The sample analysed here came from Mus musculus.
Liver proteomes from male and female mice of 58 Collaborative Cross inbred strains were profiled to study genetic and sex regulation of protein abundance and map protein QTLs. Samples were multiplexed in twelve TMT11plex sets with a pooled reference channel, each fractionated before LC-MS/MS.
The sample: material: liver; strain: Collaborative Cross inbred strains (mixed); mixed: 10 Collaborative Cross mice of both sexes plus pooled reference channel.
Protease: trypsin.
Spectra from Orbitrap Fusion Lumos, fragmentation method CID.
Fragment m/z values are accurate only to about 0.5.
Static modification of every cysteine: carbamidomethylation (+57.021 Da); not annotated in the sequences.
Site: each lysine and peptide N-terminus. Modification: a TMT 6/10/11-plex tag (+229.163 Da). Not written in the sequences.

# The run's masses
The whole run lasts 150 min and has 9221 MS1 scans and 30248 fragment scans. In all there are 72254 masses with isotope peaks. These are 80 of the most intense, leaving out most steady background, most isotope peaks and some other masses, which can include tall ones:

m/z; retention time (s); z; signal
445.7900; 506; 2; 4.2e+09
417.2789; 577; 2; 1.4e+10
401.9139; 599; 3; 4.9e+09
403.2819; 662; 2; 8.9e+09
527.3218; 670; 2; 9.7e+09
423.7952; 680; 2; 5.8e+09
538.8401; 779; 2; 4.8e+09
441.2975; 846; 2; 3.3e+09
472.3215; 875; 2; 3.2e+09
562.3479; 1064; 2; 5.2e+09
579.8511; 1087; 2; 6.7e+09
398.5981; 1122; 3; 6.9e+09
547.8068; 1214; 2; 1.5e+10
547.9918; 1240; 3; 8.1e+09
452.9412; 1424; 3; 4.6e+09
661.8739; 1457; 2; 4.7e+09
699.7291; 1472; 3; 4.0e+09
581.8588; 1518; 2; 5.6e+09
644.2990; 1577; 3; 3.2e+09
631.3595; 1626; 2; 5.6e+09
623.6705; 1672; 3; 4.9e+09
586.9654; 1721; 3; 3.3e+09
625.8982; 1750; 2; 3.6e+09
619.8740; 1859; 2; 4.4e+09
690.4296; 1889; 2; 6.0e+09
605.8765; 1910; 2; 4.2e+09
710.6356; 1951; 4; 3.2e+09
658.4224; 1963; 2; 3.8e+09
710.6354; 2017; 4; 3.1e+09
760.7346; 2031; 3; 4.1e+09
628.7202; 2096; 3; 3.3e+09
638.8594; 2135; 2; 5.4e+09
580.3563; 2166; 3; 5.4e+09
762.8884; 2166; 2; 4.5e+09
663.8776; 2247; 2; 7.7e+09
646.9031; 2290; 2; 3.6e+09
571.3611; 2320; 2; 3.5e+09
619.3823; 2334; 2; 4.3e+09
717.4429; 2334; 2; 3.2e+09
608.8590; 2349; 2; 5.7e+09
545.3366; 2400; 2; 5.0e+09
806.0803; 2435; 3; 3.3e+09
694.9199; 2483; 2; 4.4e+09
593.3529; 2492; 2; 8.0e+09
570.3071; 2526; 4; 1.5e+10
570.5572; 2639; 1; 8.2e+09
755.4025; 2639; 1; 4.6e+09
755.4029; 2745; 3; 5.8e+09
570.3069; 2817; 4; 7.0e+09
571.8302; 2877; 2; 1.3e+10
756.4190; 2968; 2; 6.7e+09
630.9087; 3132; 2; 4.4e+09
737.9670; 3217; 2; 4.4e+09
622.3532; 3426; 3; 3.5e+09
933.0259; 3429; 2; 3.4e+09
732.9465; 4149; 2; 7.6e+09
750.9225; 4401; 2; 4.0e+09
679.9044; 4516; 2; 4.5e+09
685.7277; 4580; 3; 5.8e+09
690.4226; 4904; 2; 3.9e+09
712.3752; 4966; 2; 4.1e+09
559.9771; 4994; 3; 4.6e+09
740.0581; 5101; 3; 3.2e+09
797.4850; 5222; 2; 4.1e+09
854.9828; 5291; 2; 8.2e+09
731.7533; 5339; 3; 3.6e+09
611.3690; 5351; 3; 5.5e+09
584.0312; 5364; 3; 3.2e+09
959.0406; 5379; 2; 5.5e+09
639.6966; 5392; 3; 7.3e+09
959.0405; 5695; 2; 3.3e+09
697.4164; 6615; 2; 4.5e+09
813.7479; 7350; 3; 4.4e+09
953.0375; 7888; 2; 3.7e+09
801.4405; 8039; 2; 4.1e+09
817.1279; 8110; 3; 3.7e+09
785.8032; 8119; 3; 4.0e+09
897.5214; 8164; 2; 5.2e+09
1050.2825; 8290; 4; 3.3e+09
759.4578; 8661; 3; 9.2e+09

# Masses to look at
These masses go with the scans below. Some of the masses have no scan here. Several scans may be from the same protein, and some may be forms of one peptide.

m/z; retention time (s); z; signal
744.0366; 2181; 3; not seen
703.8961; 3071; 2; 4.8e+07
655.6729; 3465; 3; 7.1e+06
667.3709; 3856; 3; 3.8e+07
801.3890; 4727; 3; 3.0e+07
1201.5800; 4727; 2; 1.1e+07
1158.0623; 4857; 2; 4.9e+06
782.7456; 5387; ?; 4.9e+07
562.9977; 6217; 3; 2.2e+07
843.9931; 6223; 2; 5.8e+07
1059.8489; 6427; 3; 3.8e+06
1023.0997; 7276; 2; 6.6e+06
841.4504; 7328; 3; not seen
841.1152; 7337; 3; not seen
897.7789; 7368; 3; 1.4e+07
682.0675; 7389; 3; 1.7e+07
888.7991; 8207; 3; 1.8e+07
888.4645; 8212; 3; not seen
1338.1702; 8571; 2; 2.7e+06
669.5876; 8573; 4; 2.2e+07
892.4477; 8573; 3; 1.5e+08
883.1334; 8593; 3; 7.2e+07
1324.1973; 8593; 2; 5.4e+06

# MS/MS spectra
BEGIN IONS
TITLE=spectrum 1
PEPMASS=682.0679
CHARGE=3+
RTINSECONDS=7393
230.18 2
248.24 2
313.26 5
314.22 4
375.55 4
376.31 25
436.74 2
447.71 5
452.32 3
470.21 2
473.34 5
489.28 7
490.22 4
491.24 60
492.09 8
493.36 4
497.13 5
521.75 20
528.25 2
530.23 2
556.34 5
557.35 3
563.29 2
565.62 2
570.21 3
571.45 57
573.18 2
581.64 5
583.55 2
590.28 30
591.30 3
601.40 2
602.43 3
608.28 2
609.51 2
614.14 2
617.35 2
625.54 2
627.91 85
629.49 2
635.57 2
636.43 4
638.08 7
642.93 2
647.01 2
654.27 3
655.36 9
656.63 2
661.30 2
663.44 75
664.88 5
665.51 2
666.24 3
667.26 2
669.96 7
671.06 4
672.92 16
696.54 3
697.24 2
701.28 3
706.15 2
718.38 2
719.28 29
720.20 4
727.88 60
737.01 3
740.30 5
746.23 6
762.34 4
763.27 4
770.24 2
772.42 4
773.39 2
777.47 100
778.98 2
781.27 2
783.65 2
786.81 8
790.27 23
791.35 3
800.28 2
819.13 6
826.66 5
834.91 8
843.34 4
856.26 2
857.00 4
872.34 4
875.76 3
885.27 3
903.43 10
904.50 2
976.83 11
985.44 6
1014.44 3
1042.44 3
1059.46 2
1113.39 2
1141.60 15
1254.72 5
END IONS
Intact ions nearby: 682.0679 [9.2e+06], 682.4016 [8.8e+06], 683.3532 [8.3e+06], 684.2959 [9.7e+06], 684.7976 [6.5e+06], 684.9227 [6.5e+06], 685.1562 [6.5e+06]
Annotation:
- 376.31: y1
- 491.24: y2
- 492.09: y2 M+1
- 556.34: b4
- 571.45: b10++
- 590.28: y3
- 591.30: y3 M+1
- 627.91: b11++
- 655.36: b5
- 663.44: b12++
- 701.28: y4-H2O
- 719.28: y4
- 720.20: y4 M+1
- 727.88: b13++
- 777.47: b14++
- 790.27: y5
- 791.35: y5 M+1
- 834.91: b15++
- 903.43: y6
- 904.50: y6 M+1
- 985.44: b8
- 1059.46: y8
- 1141.60: b10
- 1254.72: b11
Ranked matches:
* AAAIVGCIGVIAEVDK (firm)
Source protein: Urocanate hydratase (Uroc1, Q8VC12)

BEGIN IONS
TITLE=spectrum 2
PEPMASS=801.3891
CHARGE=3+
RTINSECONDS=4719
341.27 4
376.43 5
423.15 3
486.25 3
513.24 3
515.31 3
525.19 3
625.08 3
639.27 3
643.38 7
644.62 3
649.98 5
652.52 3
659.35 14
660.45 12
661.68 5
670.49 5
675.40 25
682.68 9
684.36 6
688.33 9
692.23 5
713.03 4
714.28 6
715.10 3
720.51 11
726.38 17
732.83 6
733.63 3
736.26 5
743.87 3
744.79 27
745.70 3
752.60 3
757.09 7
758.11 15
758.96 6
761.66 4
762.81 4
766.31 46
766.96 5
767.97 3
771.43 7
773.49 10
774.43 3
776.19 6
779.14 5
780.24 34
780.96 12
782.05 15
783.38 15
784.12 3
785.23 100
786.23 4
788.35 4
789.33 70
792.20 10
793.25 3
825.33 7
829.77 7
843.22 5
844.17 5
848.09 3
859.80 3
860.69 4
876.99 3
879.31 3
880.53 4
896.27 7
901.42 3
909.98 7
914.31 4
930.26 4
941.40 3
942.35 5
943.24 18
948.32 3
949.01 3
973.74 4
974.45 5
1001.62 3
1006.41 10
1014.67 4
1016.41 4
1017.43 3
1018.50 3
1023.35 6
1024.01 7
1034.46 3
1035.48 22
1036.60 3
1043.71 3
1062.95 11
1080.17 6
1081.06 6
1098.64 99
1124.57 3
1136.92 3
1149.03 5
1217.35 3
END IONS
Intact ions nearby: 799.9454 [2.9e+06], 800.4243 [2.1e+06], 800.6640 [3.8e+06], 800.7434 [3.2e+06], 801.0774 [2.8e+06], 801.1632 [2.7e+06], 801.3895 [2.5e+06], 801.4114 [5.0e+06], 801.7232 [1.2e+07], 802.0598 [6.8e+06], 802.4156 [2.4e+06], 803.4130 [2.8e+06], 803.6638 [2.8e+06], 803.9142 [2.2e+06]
Annotation:
- 515.31: b2
- 643.38: y6
- 675.40: b3
- 688.33: b10++
- 726.38: y7-H2O
- 744.79: b11++
- 780.24: b12++
- 1006.41: b16++
- 1035.48: b7
- 1036.60: b7 M+1
- 1062.95: b17++
- 1098.64: b18++
Ranked matches:
* WVCTSGDPQDLAVTDHLATS (firm)
Source protein: Urocanate hydratase (Uroc1, Q8VC12)

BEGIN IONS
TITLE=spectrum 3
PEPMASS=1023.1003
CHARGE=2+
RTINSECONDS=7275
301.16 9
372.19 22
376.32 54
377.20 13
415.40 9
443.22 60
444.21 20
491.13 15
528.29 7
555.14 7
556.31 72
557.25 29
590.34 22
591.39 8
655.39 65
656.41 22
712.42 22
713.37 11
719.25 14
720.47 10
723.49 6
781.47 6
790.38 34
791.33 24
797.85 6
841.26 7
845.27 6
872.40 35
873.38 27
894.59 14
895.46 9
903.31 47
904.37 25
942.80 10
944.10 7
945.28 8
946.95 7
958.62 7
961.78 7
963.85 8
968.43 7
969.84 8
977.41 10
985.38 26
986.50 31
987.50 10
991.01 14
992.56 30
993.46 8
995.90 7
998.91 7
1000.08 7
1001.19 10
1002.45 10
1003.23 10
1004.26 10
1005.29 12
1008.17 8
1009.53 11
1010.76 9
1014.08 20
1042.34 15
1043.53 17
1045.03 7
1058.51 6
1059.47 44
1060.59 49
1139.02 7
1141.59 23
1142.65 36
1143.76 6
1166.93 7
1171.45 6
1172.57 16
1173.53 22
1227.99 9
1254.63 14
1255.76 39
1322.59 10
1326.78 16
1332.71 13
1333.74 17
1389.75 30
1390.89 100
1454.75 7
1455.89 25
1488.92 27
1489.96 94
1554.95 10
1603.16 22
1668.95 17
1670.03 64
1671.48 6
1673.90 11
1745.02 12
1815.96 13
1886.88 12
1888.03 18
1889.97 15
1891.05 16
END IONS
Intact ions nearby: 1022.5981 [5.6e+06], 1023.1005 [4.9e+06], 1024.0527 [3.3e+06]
Annotation:
- 301.16: b1
- 372.19: b2
- 376.32: y1
- 377.20: y1 M+1
- 443.22: b3
- 444.21: b3 M+1
- 491.13: y2
- 528.29: a4
- 556.31: b4
- 557.25: b4 M+1
- 590.34: y3
- 591.39: y3 M+1
- 655.39: b5
- 656.41: b5 M+1
- 712.42: b6
- 713.37: b6 M+1
- 719.25: y4
- 790.38: y5
- 872.40: b7
- 903.31: y6
- 904.37: y6 M+1
- 968.43: b8-NH3
- 1002.45: y7
- 1059.47: y8
- 1141.59: b10
- 1172.57: y9
- 1254.63: b11
- 1332.71: y10
- 1389.75: y11
- 1454.75: b13
- 1668.95: b15
Ranked matches:
* AAAIVGCIGVIAEVDK isolated at M+1 (firm)
Source protein: Urocanate hydratase (Uroc1, Q8VC12)

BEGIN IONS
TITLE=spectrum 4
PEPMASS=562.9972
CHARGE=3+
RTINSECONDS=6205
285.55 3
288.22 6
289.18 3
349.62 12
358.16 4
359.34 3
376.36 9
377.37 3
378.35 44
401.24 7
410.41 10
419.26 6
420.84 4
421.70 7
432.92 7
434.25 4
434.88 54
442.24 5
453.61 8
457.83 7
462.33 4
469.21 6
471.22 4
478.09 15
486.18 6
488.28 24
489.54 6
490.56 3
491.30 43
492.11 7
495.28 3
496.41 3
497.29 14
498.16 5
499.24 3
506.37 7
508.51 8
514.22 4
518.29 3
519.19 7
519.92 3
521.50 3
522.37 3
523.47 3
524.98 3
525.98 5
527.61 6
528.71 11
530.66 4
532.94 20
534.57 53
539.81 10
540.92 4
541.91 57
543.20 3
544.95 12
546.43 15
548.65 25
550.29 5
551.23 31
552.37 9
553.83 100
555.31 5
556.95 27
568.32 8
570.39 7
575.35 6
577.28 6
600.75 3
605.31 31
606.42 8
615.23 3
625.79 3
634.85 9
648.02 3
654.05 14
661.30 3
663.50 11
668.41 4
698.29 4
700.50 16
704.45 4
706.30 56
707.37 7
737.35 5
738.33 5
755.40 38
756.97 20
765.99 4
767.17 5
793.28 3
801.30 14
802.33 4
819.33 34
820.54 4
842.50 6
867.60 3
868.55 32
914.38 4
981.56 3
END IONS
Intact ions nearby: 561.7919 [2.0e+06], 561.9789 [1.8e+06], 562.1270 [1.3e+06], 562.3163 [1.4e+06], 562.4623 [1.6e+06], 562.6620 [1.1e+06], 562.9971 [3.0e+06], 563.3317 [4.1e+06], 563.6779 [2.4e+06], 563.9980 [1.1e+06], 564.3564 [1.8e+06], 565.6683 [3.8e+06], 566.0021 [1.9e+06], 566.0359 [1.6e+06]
Annotation:
- 288.22: y2
- 378.35: b5++
- 410.41: y7++
- 419.26: y3
- 434.88: b6++
- 442.24: b2
- 491.30: b7++
- 495.28: y9++
- 532.94: b8-H2O++
- 541.91: b8++
- 556.95: parent-H2O+++
- 568.32: b9-H2O++
- 570.39: b3
- 605.31: y5
- 606.42: y5 M+1
- 634.85: b10++
- 700.50: b11++
- 706.30: y6
- 707.37: y6 M+1
- 755.40: b5
- 756.97: b12++
- 819.33: y7
- 868.55: b6
- 981.56: b7
Ranked matches:
* LVQQGLLTADMLR (firm)
Source protein: ATP-dependent RNA helicase SUPV3L1, mitochondrial (Supv3l1, Q80YD1)

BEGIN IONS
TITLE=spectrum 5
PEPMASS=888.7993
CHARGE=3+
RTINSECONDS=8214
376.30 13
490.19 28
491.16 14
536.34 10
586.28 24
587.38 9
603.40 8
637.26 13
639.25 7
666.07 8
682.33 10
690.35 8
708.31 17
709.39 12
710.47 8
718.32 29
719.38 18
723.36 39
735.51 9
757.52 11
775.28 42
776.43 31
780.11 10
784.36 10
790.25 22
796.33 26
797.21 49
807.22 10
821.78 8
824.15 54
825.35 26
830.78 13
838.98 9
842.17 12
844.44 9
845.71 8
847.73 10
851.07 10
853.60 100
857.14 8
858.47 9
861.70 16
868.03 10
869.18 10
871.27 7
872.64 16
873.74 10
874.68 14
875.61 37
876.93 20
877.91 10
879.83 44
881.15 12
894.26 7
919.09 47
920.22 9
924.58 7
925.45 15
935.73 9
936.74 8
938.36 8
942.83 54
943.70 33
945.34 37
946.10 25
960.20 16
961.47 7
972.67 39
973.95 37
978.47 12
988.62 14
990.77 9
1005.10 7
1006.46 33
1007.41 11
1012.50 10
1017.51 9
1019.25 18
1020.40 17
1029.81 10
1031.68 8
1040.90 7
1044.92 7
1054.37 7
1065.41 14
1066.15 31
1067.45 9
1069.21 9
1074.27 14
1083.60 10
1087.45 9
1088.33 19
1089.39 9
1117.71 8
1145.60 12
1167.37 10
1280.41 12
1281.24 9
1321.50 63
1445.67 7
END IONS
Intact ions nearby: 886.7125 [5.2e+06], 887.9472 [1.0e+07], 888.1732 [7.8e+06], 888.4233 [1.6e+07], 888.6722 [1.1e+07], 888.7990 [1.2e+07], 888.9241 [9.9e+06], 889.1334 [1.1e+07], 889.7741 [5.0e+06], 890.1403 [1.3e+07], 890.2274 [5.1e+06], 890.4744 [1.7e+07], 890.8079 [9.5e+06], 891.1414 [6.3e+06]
Annotation:
- 376.30: y1
- 490.19: y2
- 586.28: y3-NH3
- 587.38: y3-NH3 M+1
- 603.40: y3
- 718.32: y4
- 723.36: b10++
- 775.28: y5
- 797.21: b11++
- 853.60: b12++
- 871.27: y6-NH3
- 872.64: y13++
- 879.83: b13-H2O++
- 945.34: b14++
- 973.95: b15++
- 1031.68: b16++
- 1167.37: b8
- 1445.67: b10
Ranked matches:
* LDYNN[+0.9840]AVM[+15.9949]YDFLALGDINK (tentative)
* LDYN[+0.9840]NAVM[+15.9949]YDFLALGDINK (speculative)
* LDYNNAVM[+15.9949]YDFLALGDINK isolated at M+1 (speculative)
Deamidation and a 13C precursor both add about 1 Da.
Source protein: Protein FAM234A (Fam234a, Q8C0Z1)

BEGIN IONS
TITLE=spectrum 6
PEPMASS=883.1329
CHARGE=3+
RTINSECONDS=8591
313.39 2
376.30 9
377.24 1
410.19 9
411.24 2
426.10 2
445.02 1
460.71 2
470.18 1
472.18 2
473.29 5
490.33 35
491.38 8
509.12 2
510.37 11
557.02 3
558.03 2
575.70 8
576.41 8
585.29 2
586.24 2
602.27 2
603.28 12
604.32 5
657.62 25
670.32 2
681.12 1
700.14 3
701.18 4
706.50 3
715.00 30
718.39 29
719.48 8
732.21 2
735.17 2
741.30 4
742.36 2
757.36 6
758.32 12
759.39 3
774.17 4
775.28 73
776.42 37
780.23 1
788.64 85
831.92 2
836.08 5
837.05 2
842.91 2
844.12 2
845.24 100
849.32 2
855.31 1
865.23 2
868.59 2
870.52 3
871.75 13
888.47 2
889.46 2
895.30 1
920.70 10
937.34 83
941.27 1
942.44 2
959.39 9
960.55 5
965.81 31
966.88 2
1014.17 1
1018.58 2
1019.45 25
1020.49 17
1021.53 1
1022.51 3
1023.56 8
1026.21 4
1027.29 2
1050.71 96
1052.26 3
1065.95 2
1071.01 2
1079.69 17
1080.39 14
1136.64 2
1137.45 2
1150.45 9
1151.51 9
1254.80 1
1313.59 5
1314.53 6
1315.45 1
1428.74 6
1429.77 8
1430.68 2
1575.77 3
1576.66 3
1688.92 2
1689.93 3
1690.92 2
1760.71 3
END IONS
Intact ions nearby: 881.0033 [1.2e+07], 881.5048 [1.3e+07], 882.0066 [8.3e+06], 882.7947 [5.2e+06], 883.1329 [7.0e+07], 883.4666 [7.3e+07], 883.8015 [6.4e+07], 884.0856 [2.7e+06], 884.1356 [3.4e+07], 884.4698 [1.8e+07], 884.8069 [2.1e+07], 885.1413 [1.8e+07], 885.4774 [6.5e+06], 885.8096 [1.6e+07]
Annotation:
- 376.30: y1
- 377.24: y1 M+1
- 473.29: y2-NH3
- 490.33: y2
- 491.38: y2 M+1
- 510.37: b7++
- 603.28: y3
- 604.32: y3 M+1
- 657.62: b9++
- 715.00: b10++
- 718.39: y4
- 719.48: y4 M+1
- 757.36: y5-H2O
- 758.32: y5-NH3
- 759.39: y5-NH3 M+1
- 775.28: y5
- 776.42: y5 M+1
- 788.64: b11++
- 845.24: b12++
- 870.52: y6-H2O
- 871.75: b13-H2O++ or b13-NH3++
- 888.47: y6
- 889.46: y6 M+1
- 937.34: b14++
- 942.44: y7-NH3
- 959.39: y7
- 960.55: y7 M+1
- 965.81: b15++
- 1019.45: b7
- 1020.49: b7 M+1
- 1079.69: b17++
- 1150.45: b8
- 1313.59: b9
- 1428.74: b10
- 1575.77: b11
- 1576.66: b11 M+1
- 1688.92: b12
Ranked matches:
* LDYNNAVMYDFLALGDINK (firm)
Source protein: Protein FAM234A (Fam234a, Q8C0Z1)

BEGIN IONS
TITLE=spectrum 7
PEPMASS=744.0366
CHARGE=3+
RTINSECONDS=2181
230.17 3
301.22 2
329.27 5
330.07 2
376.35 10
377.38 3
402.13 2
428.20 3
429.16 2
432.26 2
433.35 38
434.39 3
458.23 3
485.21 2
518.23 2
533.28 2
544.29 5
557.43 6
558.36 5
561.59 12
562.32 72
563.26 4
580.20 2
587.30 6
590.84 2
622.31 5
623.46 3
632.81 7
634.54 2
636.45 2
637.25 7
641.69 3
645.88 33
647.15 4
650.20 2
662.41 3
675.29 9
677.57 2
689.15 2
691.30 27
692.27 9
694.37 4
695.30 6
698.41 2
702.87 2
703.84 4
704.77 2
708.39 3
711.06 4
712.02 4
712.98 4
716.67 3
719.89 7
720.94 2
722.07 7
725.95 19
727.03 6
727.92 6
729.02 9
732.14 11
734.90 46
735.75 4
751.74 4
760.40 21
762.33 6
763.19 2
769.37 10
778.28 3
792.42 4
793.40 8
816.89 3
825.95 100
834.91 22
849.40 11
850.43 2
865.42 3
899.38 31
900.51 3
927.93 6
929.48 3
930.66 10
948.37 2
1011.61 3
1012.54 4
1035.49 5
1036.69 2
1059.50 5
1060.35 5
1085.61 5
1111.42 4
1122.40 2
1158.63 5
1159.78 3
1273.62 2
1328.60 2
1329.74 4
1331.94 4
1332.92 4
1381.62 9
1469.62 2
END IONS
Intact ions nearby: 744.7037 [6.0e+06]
Annotation:
- 301.22: a1
- 329.27: b1
- 376.35: y1
- 377.38: y1 M+1
- 433.35: y2
- 434.39: y2 M+1
- 458.23: b2
- 544.29: y3-H2O
- 561.59: b8++
- 562.32: y3
- 563.26: y3 M+1
- 662.41: y10++
- 675.29: y4
- 691.30: b10++
- 725.95: b11-H2O++
- 734.90: b11++
- 762.33: y5
- 763.19: y5 M+1
- 769.37: b12-H2O++
- 825.95: b13-H2O++
- 834.91: b13++
- 849.40: y6
- 850.43: y6 M+1
- 899.38: b14++
- 930.66: y7-H2O
- 1035.49: b7
- 1036.69: b7 M+1
- 1122.40: b8
- 1381.62: b10
Ranked matches:
* VEGMTCQSCVSSIEGK (firm)
Source protein: Copper-transporting ATPase 2 (Atp7b, Q64446)

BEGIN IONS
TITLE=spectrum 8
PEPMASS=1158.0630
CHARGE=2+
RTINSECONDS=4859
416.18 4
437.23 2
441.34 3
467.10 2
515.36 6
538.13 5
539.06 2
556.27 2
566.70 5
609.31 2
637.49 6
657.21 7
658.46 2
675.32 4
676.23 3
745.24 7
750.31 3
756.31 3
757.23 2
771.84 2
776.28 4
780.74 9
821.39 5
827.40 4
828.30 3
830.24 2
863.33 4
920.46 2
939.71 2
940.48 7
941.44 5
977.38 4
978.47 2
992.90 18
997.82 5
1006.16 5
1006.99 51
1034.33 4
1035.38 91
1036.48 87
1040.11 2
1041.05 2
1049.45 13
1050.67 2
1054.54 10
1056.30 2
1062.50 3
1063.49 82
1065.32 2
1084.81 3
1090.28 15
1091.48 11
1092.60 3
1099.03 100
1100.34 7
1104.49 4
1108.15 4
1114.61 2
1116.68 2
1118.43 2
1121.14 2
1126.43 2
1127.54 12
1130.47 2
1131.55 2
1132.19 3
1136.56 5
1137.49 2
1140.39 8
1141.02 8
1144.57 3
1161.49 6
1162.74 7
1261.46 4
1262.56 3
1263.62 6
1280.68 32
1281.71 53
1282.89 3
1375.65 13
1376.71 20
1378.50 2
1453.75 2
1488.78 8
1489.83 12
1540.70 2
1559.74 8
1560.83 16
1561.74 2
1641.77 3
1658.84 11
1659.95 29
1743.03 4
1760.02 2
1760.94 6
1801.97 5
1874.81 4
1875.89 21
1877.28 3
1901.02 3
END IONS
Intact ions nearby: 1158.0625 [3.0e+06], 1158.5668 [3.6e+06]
Against scan 2, the neutral mass is about 87.03 Da lighter. Shared peaks include scan 2's b2, b3, b7 and b18++. Shifted by that mass: that scan's y6 to 556.27 (y5 here).
Annotation:
- 416.18: b1
- 441.34: y4
- 515.36: b2
- 556.27: y5
- 675.32: b3
- 756.31: y7
- 776.28: b4
- 827.40: y8
- 863.33: b5
- 920.46: b6
- 940.48: y9
- 941.44: y9 M+1
- 1035.38: b7
- 1063.49: b17++
- 1099.03: b18++
- 1104.49: a8
- 1114.61: b8-H2O
- 1263.62: y12-NH3
- 1280.68: y12
- 1375.65: b10
- 1488.78: b11
- 1559.74: b12
- 1641.77: b13-NH3
- 1658.84: b13
- 1760.02: b14
- 1874.81: b15
Ranked matches:
* WVCTSGDPQDLAVTDHLAT (firm)
Source protein: Urocanate hydratase (Uroc1, Q8VC12)

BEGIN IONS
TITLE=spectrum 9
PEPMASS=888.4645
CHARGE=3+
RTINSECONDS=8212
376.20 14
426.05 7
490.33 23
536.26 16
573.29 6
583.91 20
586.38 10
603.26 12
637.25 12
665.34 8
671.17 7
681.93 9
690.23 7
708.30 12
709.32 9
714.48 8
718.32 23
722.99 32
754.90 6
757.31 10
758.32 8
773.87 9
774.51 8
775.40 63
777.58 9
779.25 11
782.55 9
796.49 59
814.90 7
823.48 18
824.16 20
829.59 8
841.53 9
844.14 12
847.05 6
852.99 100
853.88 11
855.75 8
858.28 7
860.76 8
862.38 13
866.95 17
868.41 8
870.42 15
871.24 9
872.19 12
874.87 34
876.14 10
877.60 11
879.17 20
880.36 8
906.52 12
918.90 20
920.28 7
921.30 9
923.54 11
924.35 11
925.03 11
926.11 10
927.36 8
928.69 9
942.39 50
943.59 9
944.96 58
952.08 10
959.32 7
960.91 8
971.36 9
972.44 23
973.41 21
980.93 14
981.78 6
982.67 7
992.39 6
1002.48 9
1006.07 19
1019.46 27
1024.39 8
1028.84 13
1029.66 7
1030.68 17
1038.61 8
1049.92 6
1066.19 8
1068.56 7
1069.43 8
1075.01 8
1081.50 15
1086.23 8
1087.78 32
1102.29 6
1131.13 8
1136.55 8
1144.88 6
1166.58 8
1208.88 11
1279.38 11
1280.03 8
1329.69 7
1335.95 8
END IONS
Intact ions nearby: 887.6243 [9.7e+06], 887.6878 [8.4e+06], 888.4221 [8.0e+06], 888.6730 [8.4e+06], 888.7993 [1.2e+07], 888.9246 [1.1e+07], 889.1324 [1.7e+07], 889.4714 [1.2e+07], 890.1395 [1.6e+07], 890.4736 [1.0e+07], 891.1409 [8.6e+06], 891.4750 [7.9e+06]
Relative to scan 6, this peptide measures about 15.99 Da heavier. Shared peaks include that scan's b7, y1, y2, y4 and y5. Moved by the same mass, divided by the ion's charge: that scan's b8 to 1166.58, b9 to 1329.69, b9++ to 665.34, b10++ to 722.99, b11++ to 796.49.
Annotation:
- 376.20: y1
- 490.33: y2
- 603.26: y3 or b3-H2O
- 665.34: b9++
- 718.32: y4
- 722.99: b10++
- 775.40: y5
- 796.49: b11++
- 852.99: b12++
- 920.28: b6
- 944.96: b14++
- 1002.48: b7-NH3
- 1019.46: b7
- 1087.78: b17++
- 1166.58: b8
- 1329.69: b9
Ranked matches:
* LDYNNAVM[+15.9949]YDFLALGDINK (firm)
Source protein: Protein FAM234A (Fam234a, Q8C0Z1)

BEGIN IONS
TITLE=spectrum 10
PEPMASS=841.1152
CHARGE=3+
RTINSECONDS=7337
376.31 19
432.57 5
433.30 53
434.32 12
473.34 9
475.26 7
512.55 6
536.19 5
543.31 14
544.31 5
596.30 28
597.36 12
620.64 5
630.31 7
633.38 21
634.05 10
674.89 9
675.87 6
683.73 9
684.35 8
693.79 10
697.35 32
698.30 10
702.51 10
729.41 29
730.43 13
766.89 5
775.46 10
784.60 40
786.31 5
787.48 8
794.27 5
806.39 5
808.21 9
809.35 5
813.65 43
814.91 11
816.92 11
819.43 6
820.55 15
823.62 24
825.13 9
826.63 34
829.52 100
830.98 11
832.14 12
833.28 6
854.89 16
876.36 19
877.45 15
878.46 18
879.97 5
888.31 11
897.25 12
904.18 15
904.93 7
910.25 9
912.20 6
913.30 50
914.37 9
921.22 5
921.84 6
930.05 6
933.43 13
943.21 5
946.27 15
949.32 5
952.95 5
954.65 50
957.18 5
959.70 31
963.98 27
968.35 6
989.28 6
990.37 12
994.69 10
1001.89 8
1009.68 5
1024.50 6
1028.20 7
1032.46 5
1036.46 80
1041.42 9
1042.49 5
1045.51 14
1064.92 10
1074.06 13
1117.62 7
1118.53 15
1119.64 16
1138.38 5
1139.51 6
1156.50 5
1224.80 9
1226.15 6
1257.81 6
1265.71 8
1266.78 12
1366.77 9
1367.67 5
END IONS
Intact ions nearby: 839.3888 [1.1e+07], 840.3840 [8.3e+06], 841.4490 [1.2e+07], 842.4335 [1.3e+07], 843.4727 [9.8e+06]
Annotation:
- 376.31: y1
- 433.30: y2
- 434.32: y2 M+1
- 543.31: b3
- 544.31: b3 M+1
- 596.30: y3
- 597.36: y3 M+1
- 630.31: b4
- 633.38: b10++
- 674.89: b11-H2O++
- 683.73: b11++
- 697.35: y4
- 698.30: y4 M+1
- 702.51: y10++
- 729.41: b5
- 730.43: b5 M+1
- 775.46: b13-H2O++
- 784.60: b13++
- 823.62: y13++
- 826.63: y5
- 876.36: b6
- 897.25: y14++
- 913.30: b15++
- 933.43: b7
- 954.65: y6 or b16-H2O++
- 990.37: b8 or y16++
- 1024.50: y7-NH3
- 1041.42: y7
- 1042.49: y7 M+1
- 1118.53: b9
- 1265.71: b10
- 1366.77: b11
- 1367.67: b11 M+1
Ranked matches:
* SLLSVFGGQFTNSQETYGK (firm)
Source protein: tRNA (guanine(10)-N(2))-methyltransferase TRMT11 (Trmt11, E9QKG3)

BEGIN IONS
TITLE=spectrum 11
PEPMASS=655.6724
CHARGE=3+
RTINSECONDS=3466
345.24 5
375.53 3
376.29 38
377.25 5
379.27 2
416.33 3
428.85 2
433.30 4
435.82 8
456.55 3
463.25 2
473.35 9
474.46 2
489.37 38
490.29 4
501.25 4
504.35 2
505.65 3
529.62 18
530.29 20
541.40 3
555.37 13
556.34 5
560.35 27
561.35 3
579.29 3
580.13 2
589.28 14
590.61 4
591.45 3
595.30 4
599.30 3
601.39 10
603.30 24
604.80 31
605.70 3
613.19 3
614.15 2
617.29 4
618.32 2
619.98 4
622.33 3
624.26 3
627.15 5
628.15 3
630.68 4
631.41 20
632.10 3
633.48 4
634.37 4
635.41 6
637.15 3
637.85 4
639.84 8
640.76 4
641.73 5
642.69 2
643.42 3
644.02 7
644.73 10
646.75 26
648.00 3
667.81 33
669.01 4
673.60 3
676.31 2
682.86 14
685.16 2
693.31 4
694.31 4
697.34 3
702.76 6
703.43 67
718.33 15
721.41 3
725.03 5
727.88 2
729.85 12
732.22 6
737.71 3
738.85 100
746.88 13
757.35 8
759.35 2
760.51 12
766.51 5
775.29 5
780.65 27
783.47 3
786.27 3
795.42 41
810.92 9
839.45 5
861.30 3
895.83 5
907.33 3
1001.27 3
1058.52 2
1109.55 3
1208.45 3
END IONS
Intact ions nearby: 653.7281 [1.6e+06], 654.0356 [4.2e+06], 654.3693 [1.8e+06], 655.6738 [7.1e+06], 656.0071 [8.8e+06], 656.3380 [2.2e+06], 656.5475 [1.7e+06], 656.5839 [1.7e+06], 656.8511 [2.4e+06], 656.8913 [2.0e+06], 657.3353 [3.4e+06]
Annotation:
- 345.24: b1
- 376.29: y1
- 377.25: y1 M+1
- 435.82: b5++
- 489.37: y2
- 490.29: y2 M+1
- 501.25: b6++
- 529.62: b7++
- 560.35: y3
- 561.35: y3 M+1
- 595.30: b3
- 603.30: b8++
- 631.41: y4
- 667.81: b9++
- 703.43: b10++
- 729.85: b11-H2O++
- 738.85: b11++
- 760.51: y5
- 795.42: b12++
- 810.92: y12++
- 1058.52: b7
Ranked matches:
* DHICDMGFEAAIK (firm)
Source protein: Copper-transporting ATPase 2 (Atp7b, Q64446)

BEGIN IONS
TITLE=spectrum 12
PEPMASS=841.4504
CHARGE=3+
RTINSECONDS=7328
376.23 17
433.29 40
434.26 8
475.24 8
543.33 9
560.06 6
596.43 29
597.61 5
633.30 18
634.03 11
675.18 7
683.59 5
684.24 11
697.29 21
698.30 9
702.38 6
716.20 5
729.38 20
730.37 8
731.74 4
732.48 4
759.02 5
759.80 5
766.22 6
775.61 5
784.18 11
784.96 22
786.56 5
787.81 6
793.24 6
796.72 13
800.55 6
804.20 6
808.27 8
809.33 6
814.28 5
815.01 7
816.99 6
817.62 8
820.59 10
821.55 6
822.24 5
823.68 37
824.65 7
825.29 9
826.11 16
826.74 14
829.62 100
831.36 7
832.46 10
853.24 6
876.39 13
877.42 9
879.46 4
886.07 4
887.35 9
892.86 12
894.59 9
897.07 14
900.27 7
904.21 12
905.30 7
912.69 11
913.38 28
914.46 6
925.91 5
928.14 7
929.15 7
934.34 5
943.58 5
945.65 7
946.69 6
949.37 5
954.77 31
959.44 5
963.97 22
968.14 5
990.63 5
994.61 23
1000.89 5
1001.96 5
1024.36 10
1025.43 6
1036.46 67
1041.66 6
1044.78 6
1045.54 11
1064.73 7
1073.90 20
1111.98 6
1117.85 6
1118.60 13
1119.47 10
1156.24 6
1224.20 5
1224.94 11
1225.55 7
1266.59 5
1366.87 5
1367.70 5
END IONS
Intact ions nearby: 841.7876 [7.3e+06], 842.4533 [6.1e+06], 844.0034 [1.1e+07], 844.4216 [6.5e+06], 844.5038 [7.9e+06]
Annotation:
- 376.23: y1
- 433.29: y2
- 434.26: y2 M+1
- 543.33: b3
- 596.43: y3
- 597.61: y3 M+1
- 633.30: b10++
- 684.24: b11++
- 697.29: y4
- 698.30: y4 M+1
- 702.38: y10++
- 729.38: b5
- 730.37: b5 M+1
- 823.68: y13++
- 876.39: b6
- 877.42: b6 M+1
- 897.07: y14++
- 904.21: b15-H2O++
- 913.38: b15++
- 954.77: b16-H2O++ or y6
- 963.97: b16++
- 990.63: b8
- 1036.46: b17-H2O++
- 1073.90: b18++
- 1118.60: b9
- 1119.47: b9 M+1
Ranked matches:
* SLLSVFGGQFTNSQETYGK isolated at M+1 (good)
* SLLSVFGGQFTN[+0.9840]SQETYGK (speculative)
Deamidation and a 13C precursor both add about 1 Da.
Source protein: tRNA (guanine(10)-N(2))-methyltransferase TRMT11 (Trmt11, E9QKG3)

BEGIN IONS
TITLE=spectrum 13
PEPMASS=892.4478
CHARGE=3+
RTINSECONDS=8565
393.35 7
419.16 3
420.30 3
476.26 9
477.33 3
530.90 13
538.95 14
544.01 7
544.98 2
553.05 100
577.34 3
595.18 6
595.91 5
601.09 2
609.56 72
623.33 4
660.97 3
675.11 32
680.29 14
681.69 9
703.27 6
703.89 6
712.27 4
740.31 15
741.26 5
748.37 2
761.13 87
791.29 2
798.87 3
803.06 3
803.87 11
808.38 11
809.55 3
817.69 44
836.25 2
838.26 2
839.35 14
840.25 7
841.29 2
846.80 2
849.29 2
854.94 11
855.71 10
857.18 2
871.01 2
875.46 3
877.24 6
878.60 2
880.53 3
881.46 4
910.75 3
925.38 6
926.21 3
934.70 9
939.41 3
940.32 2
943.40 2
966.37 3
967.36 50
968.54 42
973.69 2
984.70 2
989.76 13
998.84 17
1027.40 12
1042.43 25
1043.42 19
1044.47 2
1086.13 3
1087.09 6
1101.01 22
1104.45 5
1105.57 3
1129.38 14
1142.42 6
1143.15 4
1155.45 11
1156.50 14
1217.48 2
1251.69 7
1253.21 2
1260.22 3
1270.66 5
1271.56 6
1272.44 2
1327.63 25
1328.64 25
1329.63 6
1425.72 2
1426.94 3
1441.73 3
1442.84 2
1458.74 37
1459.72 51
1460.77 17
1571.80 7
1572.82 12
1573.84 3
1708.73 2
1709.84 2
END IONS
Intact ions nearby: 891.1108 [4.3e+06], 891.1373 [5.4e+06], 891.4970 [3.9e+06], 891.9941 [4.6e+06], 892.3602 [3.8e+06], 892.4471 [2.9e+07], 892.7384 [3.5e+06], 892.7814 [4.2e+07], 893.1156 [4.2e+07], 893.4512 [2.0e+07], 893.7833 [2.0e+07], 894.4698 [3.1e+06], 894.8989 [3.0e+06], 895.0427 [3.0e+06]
Annotation:
- 419.16: y3
- 476.26: y4
- 477.33: y4 M+1
- 553.05: b7++
- 577.34: b3
- 609.56: b8++
- 623.33: y5
- 675.11: b9++
- 680.29: y6
- 703.27: b10++
- 740.31: b4
- 741.26: b4 M+1
- 761.13: b11++
- 791.29: y7-NH3
- 808.38: y7
- 809.55: y7 M+1
- 817.69: b12++
- 839.35: b5
- 840.25: b5 M+1
- 854.94: y15++
- 934.70: b14++
- 939.41: a6
- 967.36: b6
- 989.76: b15-H2O++ or b15-NH3++
- 998.84: b15++
- 1027.40: b16++
- 1042.43: y9
- 1043.42: y9 M+1
- 1101.01: b17++
- 1104.45: b7
- 1105.57: b7 M+1
- 1129.38: b18++
- 1155.45: y10
- 1270.66: y11
- 1327.63: y12
- 1328.64: y12 M+1
- 1458.74: y13
- 1571.80: y14
- 1708.73: y15
- 1709.84: y15 M+1
Ranked matches:
* YPSYVQHIMGDIFSQGFGPFR (firm)
Source protein: Urocanate hydratase (Uroc1, Q8VC12)

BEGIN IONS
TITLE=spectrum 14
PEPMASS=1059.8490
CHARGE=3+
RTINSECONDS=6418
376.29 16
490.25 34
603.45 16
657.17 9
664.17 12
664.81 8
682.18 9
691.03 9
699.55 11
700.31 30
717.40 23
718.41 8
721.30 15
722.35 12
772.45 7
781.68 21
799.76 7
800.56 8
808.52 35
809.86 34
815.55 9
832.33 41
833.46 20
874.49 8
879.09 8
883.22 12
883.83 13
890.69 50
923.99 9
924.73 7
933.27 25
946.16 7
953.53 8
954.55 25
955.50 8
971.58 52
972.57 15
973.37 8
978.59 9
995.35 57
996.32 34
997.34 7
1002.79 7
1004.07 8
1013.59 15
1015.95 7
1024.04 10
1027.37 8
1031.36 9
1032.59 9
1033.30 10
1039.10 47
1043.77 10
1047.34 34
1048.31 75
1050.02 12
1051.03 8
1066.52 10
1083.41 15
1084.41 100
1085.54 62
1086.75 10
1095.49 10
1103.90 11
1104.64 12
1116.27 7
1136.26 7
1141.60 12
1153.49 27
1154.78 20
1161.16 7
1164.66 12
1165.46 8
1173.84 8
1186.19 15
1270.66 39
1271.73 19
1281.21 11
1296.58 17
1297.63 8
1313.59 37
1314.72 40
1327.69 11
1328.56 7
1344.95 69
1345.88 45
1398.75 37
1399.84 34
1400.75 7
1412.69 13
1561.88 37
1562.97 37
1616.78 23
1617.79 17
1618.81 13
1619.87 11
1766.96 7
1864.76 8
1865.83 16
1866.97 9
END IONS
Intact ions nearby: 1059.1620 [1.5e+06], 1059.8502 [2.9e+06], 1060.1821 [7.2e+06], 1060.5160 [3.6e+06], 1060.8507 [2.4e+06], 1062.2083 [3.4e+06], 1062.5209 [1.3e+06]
Annotation:
- 376.29: y1
- 490.25: y2
- 603.45: y3
- 700.31: y4-NH3 or b11++
- 717.40: y4
- 718.41: y4 M+1
- 721.30: b4
- 772.45: b12-H2O++
- 781.68: b12++
- 799.76: y12-H2O++
- 808.52: b5
- 809.86: b13++
- 832.33: y5
- 833.46: y5 M+1
- 874.49: b14-H2O++
- 883.83: b14++
- 890.69: y13++
- 923.99: b15-H2O++
- 933.27: b15++
- 953.53: b6-H2O
- 954.55: y15++
- 971.58: b6
- 972.57: b6 M+1
- 995.35: y6
- 996.32: y6 M+1
- 1004.07: b16-H2O++
- 1047.34: y17++
- 1066.52: y7
- 1084.41: b7
- 1085.54: b7 M+1
- 1103.90: y18++
- 1141.60: b8
- 1153.49: y8
- 1164.66: b19-H2O++
- 1173.84: b19++
- 1270.66: b9
- 1271.73: b9 M+1
- 1296.58: y9-NH3
- 1297.63: y9-NH3 M+1
- 1313.59: y9
- 1327.69: b10
- 1328.56: b10 M+1
- 1344.95: b22++
- 1398.75: b11
- 1399.84: b11 M+1
- 1412.69: y10
- 1561.88: b12
- 1562.97: b12 M+1
- 1616.78: y12
- 1617.79: y12 M+1
- 1864.76: b15
Ranked matches:
* YTNLSYIGEGAYGM[+15.9949]VCSAYDNLNK (firm)
Source protein: Mitogen-activated protein kinase 1 (Mapk1, P63085)

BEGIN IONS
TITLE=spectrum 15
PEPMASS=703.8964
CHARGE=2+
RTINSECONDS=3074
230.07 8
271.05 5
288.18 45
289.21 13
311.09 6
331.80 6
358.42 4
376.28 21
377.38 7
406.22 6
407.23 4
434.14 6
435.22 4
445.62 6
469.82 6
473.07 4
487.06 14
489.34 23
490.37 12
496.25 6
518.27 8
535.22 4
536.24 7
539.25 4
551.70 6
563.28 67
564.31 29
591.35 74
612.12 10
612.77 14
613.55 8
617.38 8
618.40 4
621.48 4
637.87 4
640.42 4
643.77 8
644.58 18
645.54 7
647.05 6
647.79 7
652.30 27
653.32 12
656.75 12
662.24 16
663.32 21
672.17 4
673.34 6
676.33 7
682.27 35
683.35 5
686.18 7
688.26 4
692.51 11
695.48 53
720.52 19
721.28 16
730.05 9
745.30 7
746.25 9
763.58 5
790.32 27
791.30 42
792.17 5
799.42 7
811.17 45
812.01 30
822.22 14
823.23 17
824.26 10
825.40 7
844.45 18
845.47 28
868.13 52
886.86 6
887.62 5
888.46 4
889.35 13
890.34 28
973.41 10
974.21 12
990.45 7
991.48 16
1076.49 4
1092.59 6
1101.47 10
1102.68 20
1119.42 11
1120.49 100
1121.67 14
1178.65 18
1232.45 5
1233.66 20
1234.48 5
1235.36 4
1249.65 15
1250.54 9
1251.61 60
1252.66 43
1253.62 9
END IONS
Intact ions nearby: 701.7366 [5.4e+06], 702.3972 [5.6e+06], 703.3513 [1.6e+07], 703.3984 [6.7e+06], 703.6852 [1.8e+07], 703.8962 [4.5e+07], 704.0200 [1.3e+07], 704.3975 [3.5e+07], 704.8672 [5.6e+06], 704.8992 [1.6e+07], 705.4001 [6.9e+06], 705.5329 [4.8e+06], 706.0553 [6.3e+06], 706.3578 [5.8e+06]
Annotation:
- 271.05: y2-NH3
- 288.18: y2
- 406.22: a2
- 434.14: b2
- 518.27: y4
- 535.22: a3
- 563.28: b3
- 564.31: b3 M+1
- 617.38: y5
- 618.40: y5 M+1
- 662.24: b4
- 745.30: y6
- 790.32: b5
- 844.45: y7
- 889.35: b6
- 973.41: y8
- 990.45: b7
- 1101.47: b8-H2O
- 1119.42: b8
- 1120.49: y9
- 1121.67: y9 M+1
Ranked matches:
* GFEVQVTELR (firm)
Source protein: Keratin, type I cytoskeletal 20 (Krt20, Q9D312) (or a close relative)

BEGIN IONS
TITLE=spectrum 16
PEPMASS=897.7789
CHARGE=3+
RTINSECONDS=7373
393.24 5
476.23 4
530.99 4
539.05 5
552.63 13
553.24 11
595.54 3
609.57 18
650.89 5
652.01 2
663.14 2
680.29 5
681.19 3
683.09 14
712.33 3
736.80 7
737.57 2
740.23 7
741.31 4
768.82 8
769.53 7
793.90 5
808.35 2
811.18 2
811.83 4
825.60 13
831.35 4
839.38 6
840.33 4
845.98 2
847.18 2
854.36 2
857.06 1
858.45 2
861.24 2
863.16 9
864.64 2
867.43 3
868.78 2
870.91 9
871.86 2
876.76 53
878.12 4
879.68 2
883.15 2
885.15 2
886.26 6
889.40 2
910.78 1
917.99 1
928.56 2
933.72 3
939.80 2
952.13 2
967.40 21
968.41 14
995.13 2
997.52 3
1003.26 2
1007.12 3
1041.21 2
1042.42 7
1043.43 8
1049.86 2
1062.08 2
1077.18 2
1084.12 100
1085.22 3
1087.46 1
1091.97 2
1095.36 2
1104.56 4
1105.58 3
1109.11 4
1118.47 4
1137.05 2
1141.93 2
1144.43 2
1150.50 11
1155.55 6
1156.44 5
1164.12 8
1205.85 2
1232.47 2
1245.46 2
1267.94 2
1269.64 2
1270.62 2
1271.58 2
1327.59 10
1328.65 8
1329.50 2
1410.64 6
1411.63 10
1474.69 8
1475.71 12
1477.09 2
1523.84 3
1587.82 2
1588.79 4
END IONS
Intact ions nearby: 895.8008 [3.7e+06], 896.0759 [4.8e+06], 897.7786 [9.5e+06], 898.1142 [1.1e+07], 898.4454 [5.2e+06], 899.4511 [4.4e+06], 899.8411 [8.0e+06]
Against scan 13, the neutral mass is about 15.99 Da heavier. Shared peaks include that scan's b7, b7++, b8++, y4, y6, y9, y10 and y12. Shifted by that mass, divided by the ion's charge: that scan's b9++ to 683.09, b11++ to 768.82, b12++ to 825.60, y13 to 1474.69, y15++ to 863.16.
Annotation:
- 393.24: b1
- 476.23: y4
- 552.63: b7++
- 609.57: b8++
- 680.29: y6
- 683.09: b9++
- 712.33: a4
- 740.23: b4
- 741.31: b4 M+1
- 768.82: b11++
- 825.60: b12++
- 839.38: b5
- 863.16: y15++
- 967.40: b6
- 968.41: b6 M+1
- 1042.42: y9
- 1104.56: b7
- 1105.58: b7 M+1
- 1150.50: y20++
- 1155.55: y10
- 1156.44: y10 M+1
- 1327.59: y12
- 1328.65: y12 M+1
- 1474.69: y13
Ranked matches:
* YPSYVQHIM[+15.9949]GDIFSQGFGPFR (firm)
Source protein: Urocanate hydratase (Uroc1, Q8VC12)

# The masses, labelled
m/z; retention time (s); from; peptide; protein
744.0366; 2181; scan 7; VEGMTCQSCVSSIEGK; Atp7b
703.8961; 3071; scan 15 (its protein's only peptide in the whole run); GFEVQVTELR; Krt20 (or a close relative) (rests on one peptide)
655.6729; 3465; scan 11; DHICDMGFEAAIK; Atp7b
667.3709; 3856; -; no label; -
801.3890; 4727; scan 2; WVCTSGDPQDLAVTDHLATS; Uroc1
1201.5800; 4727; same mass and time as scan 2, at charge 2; WVCTSGDPQDLAVTDHLATS; Uroc1
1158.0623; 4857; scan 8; WVCTSGDPQDLAVTDHLAT; Uroc1
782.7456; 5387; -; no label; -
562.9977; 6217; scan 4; LVQQGLLTADMLR; Supv3l1
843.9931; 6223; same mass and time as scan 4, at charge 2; LVQQGLLTADMLR; Supv3l1
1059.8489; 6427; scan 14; YTNLSYIGEGAYGM[+15.9949]VCSAYDNLNK; Mapk1
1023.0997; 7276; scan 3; AAAIVGCIGVIAEVDK isolated at M+1; Uroc1
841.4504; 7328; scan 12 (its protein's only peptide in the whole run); SLLSVFGGQFTNSQETYGK isolated at M+1; Trmt11 (rests on one peptide)
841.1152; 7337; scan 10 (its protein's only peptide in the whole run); SLLSVFGGQFTNSQETYGK; Trmt11 (rests on one peptide)
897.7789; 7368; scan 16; YPSYVQHIM[+15.9949]GDIFSQGFGPFR; Uroc1
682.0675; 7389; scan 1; AAAIVGCIGVIAEVDK; Uroc1
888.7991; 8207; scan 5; LDYNN[+0.9840]AVM[+15.9949]YDFLALGDINK (uncertain); Fam234a
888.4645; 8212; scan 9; LDYNNAVM[+15.9949]YDFLALGDINK; Fam234a
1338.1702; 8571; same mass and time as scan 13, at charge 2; YPSYVQHIMGDIFSQGFGPFR; Uroc1
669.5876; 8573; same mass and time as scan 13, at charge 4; YPSYVQHIMGDIFSQGFGPFR; Uroc1
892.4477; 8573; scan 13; YPSYVQHIMGDIFSQGFGPFR; Uroc1
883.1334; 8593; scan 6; LDYNNAVMYDFLALGDINK; Fam234a
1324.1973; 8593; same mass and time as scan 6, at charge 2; LDYNNAVMYDFLALGDINK; Fam234a

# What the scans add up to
- Scans 1, 2, 3, 8, 13 and 16: 4 peptides of Urocanate hydratase (Uroc1, Q8VC12). These scans cover residues 259-274 and 430-470 of its 676 residues.
- Scans 7 and 11: 2 peptides of Copper-transporting ATPase 2 (Atp7b, Q64446). These scans cover residues 159-174 and 209-221 of its 1462 residues.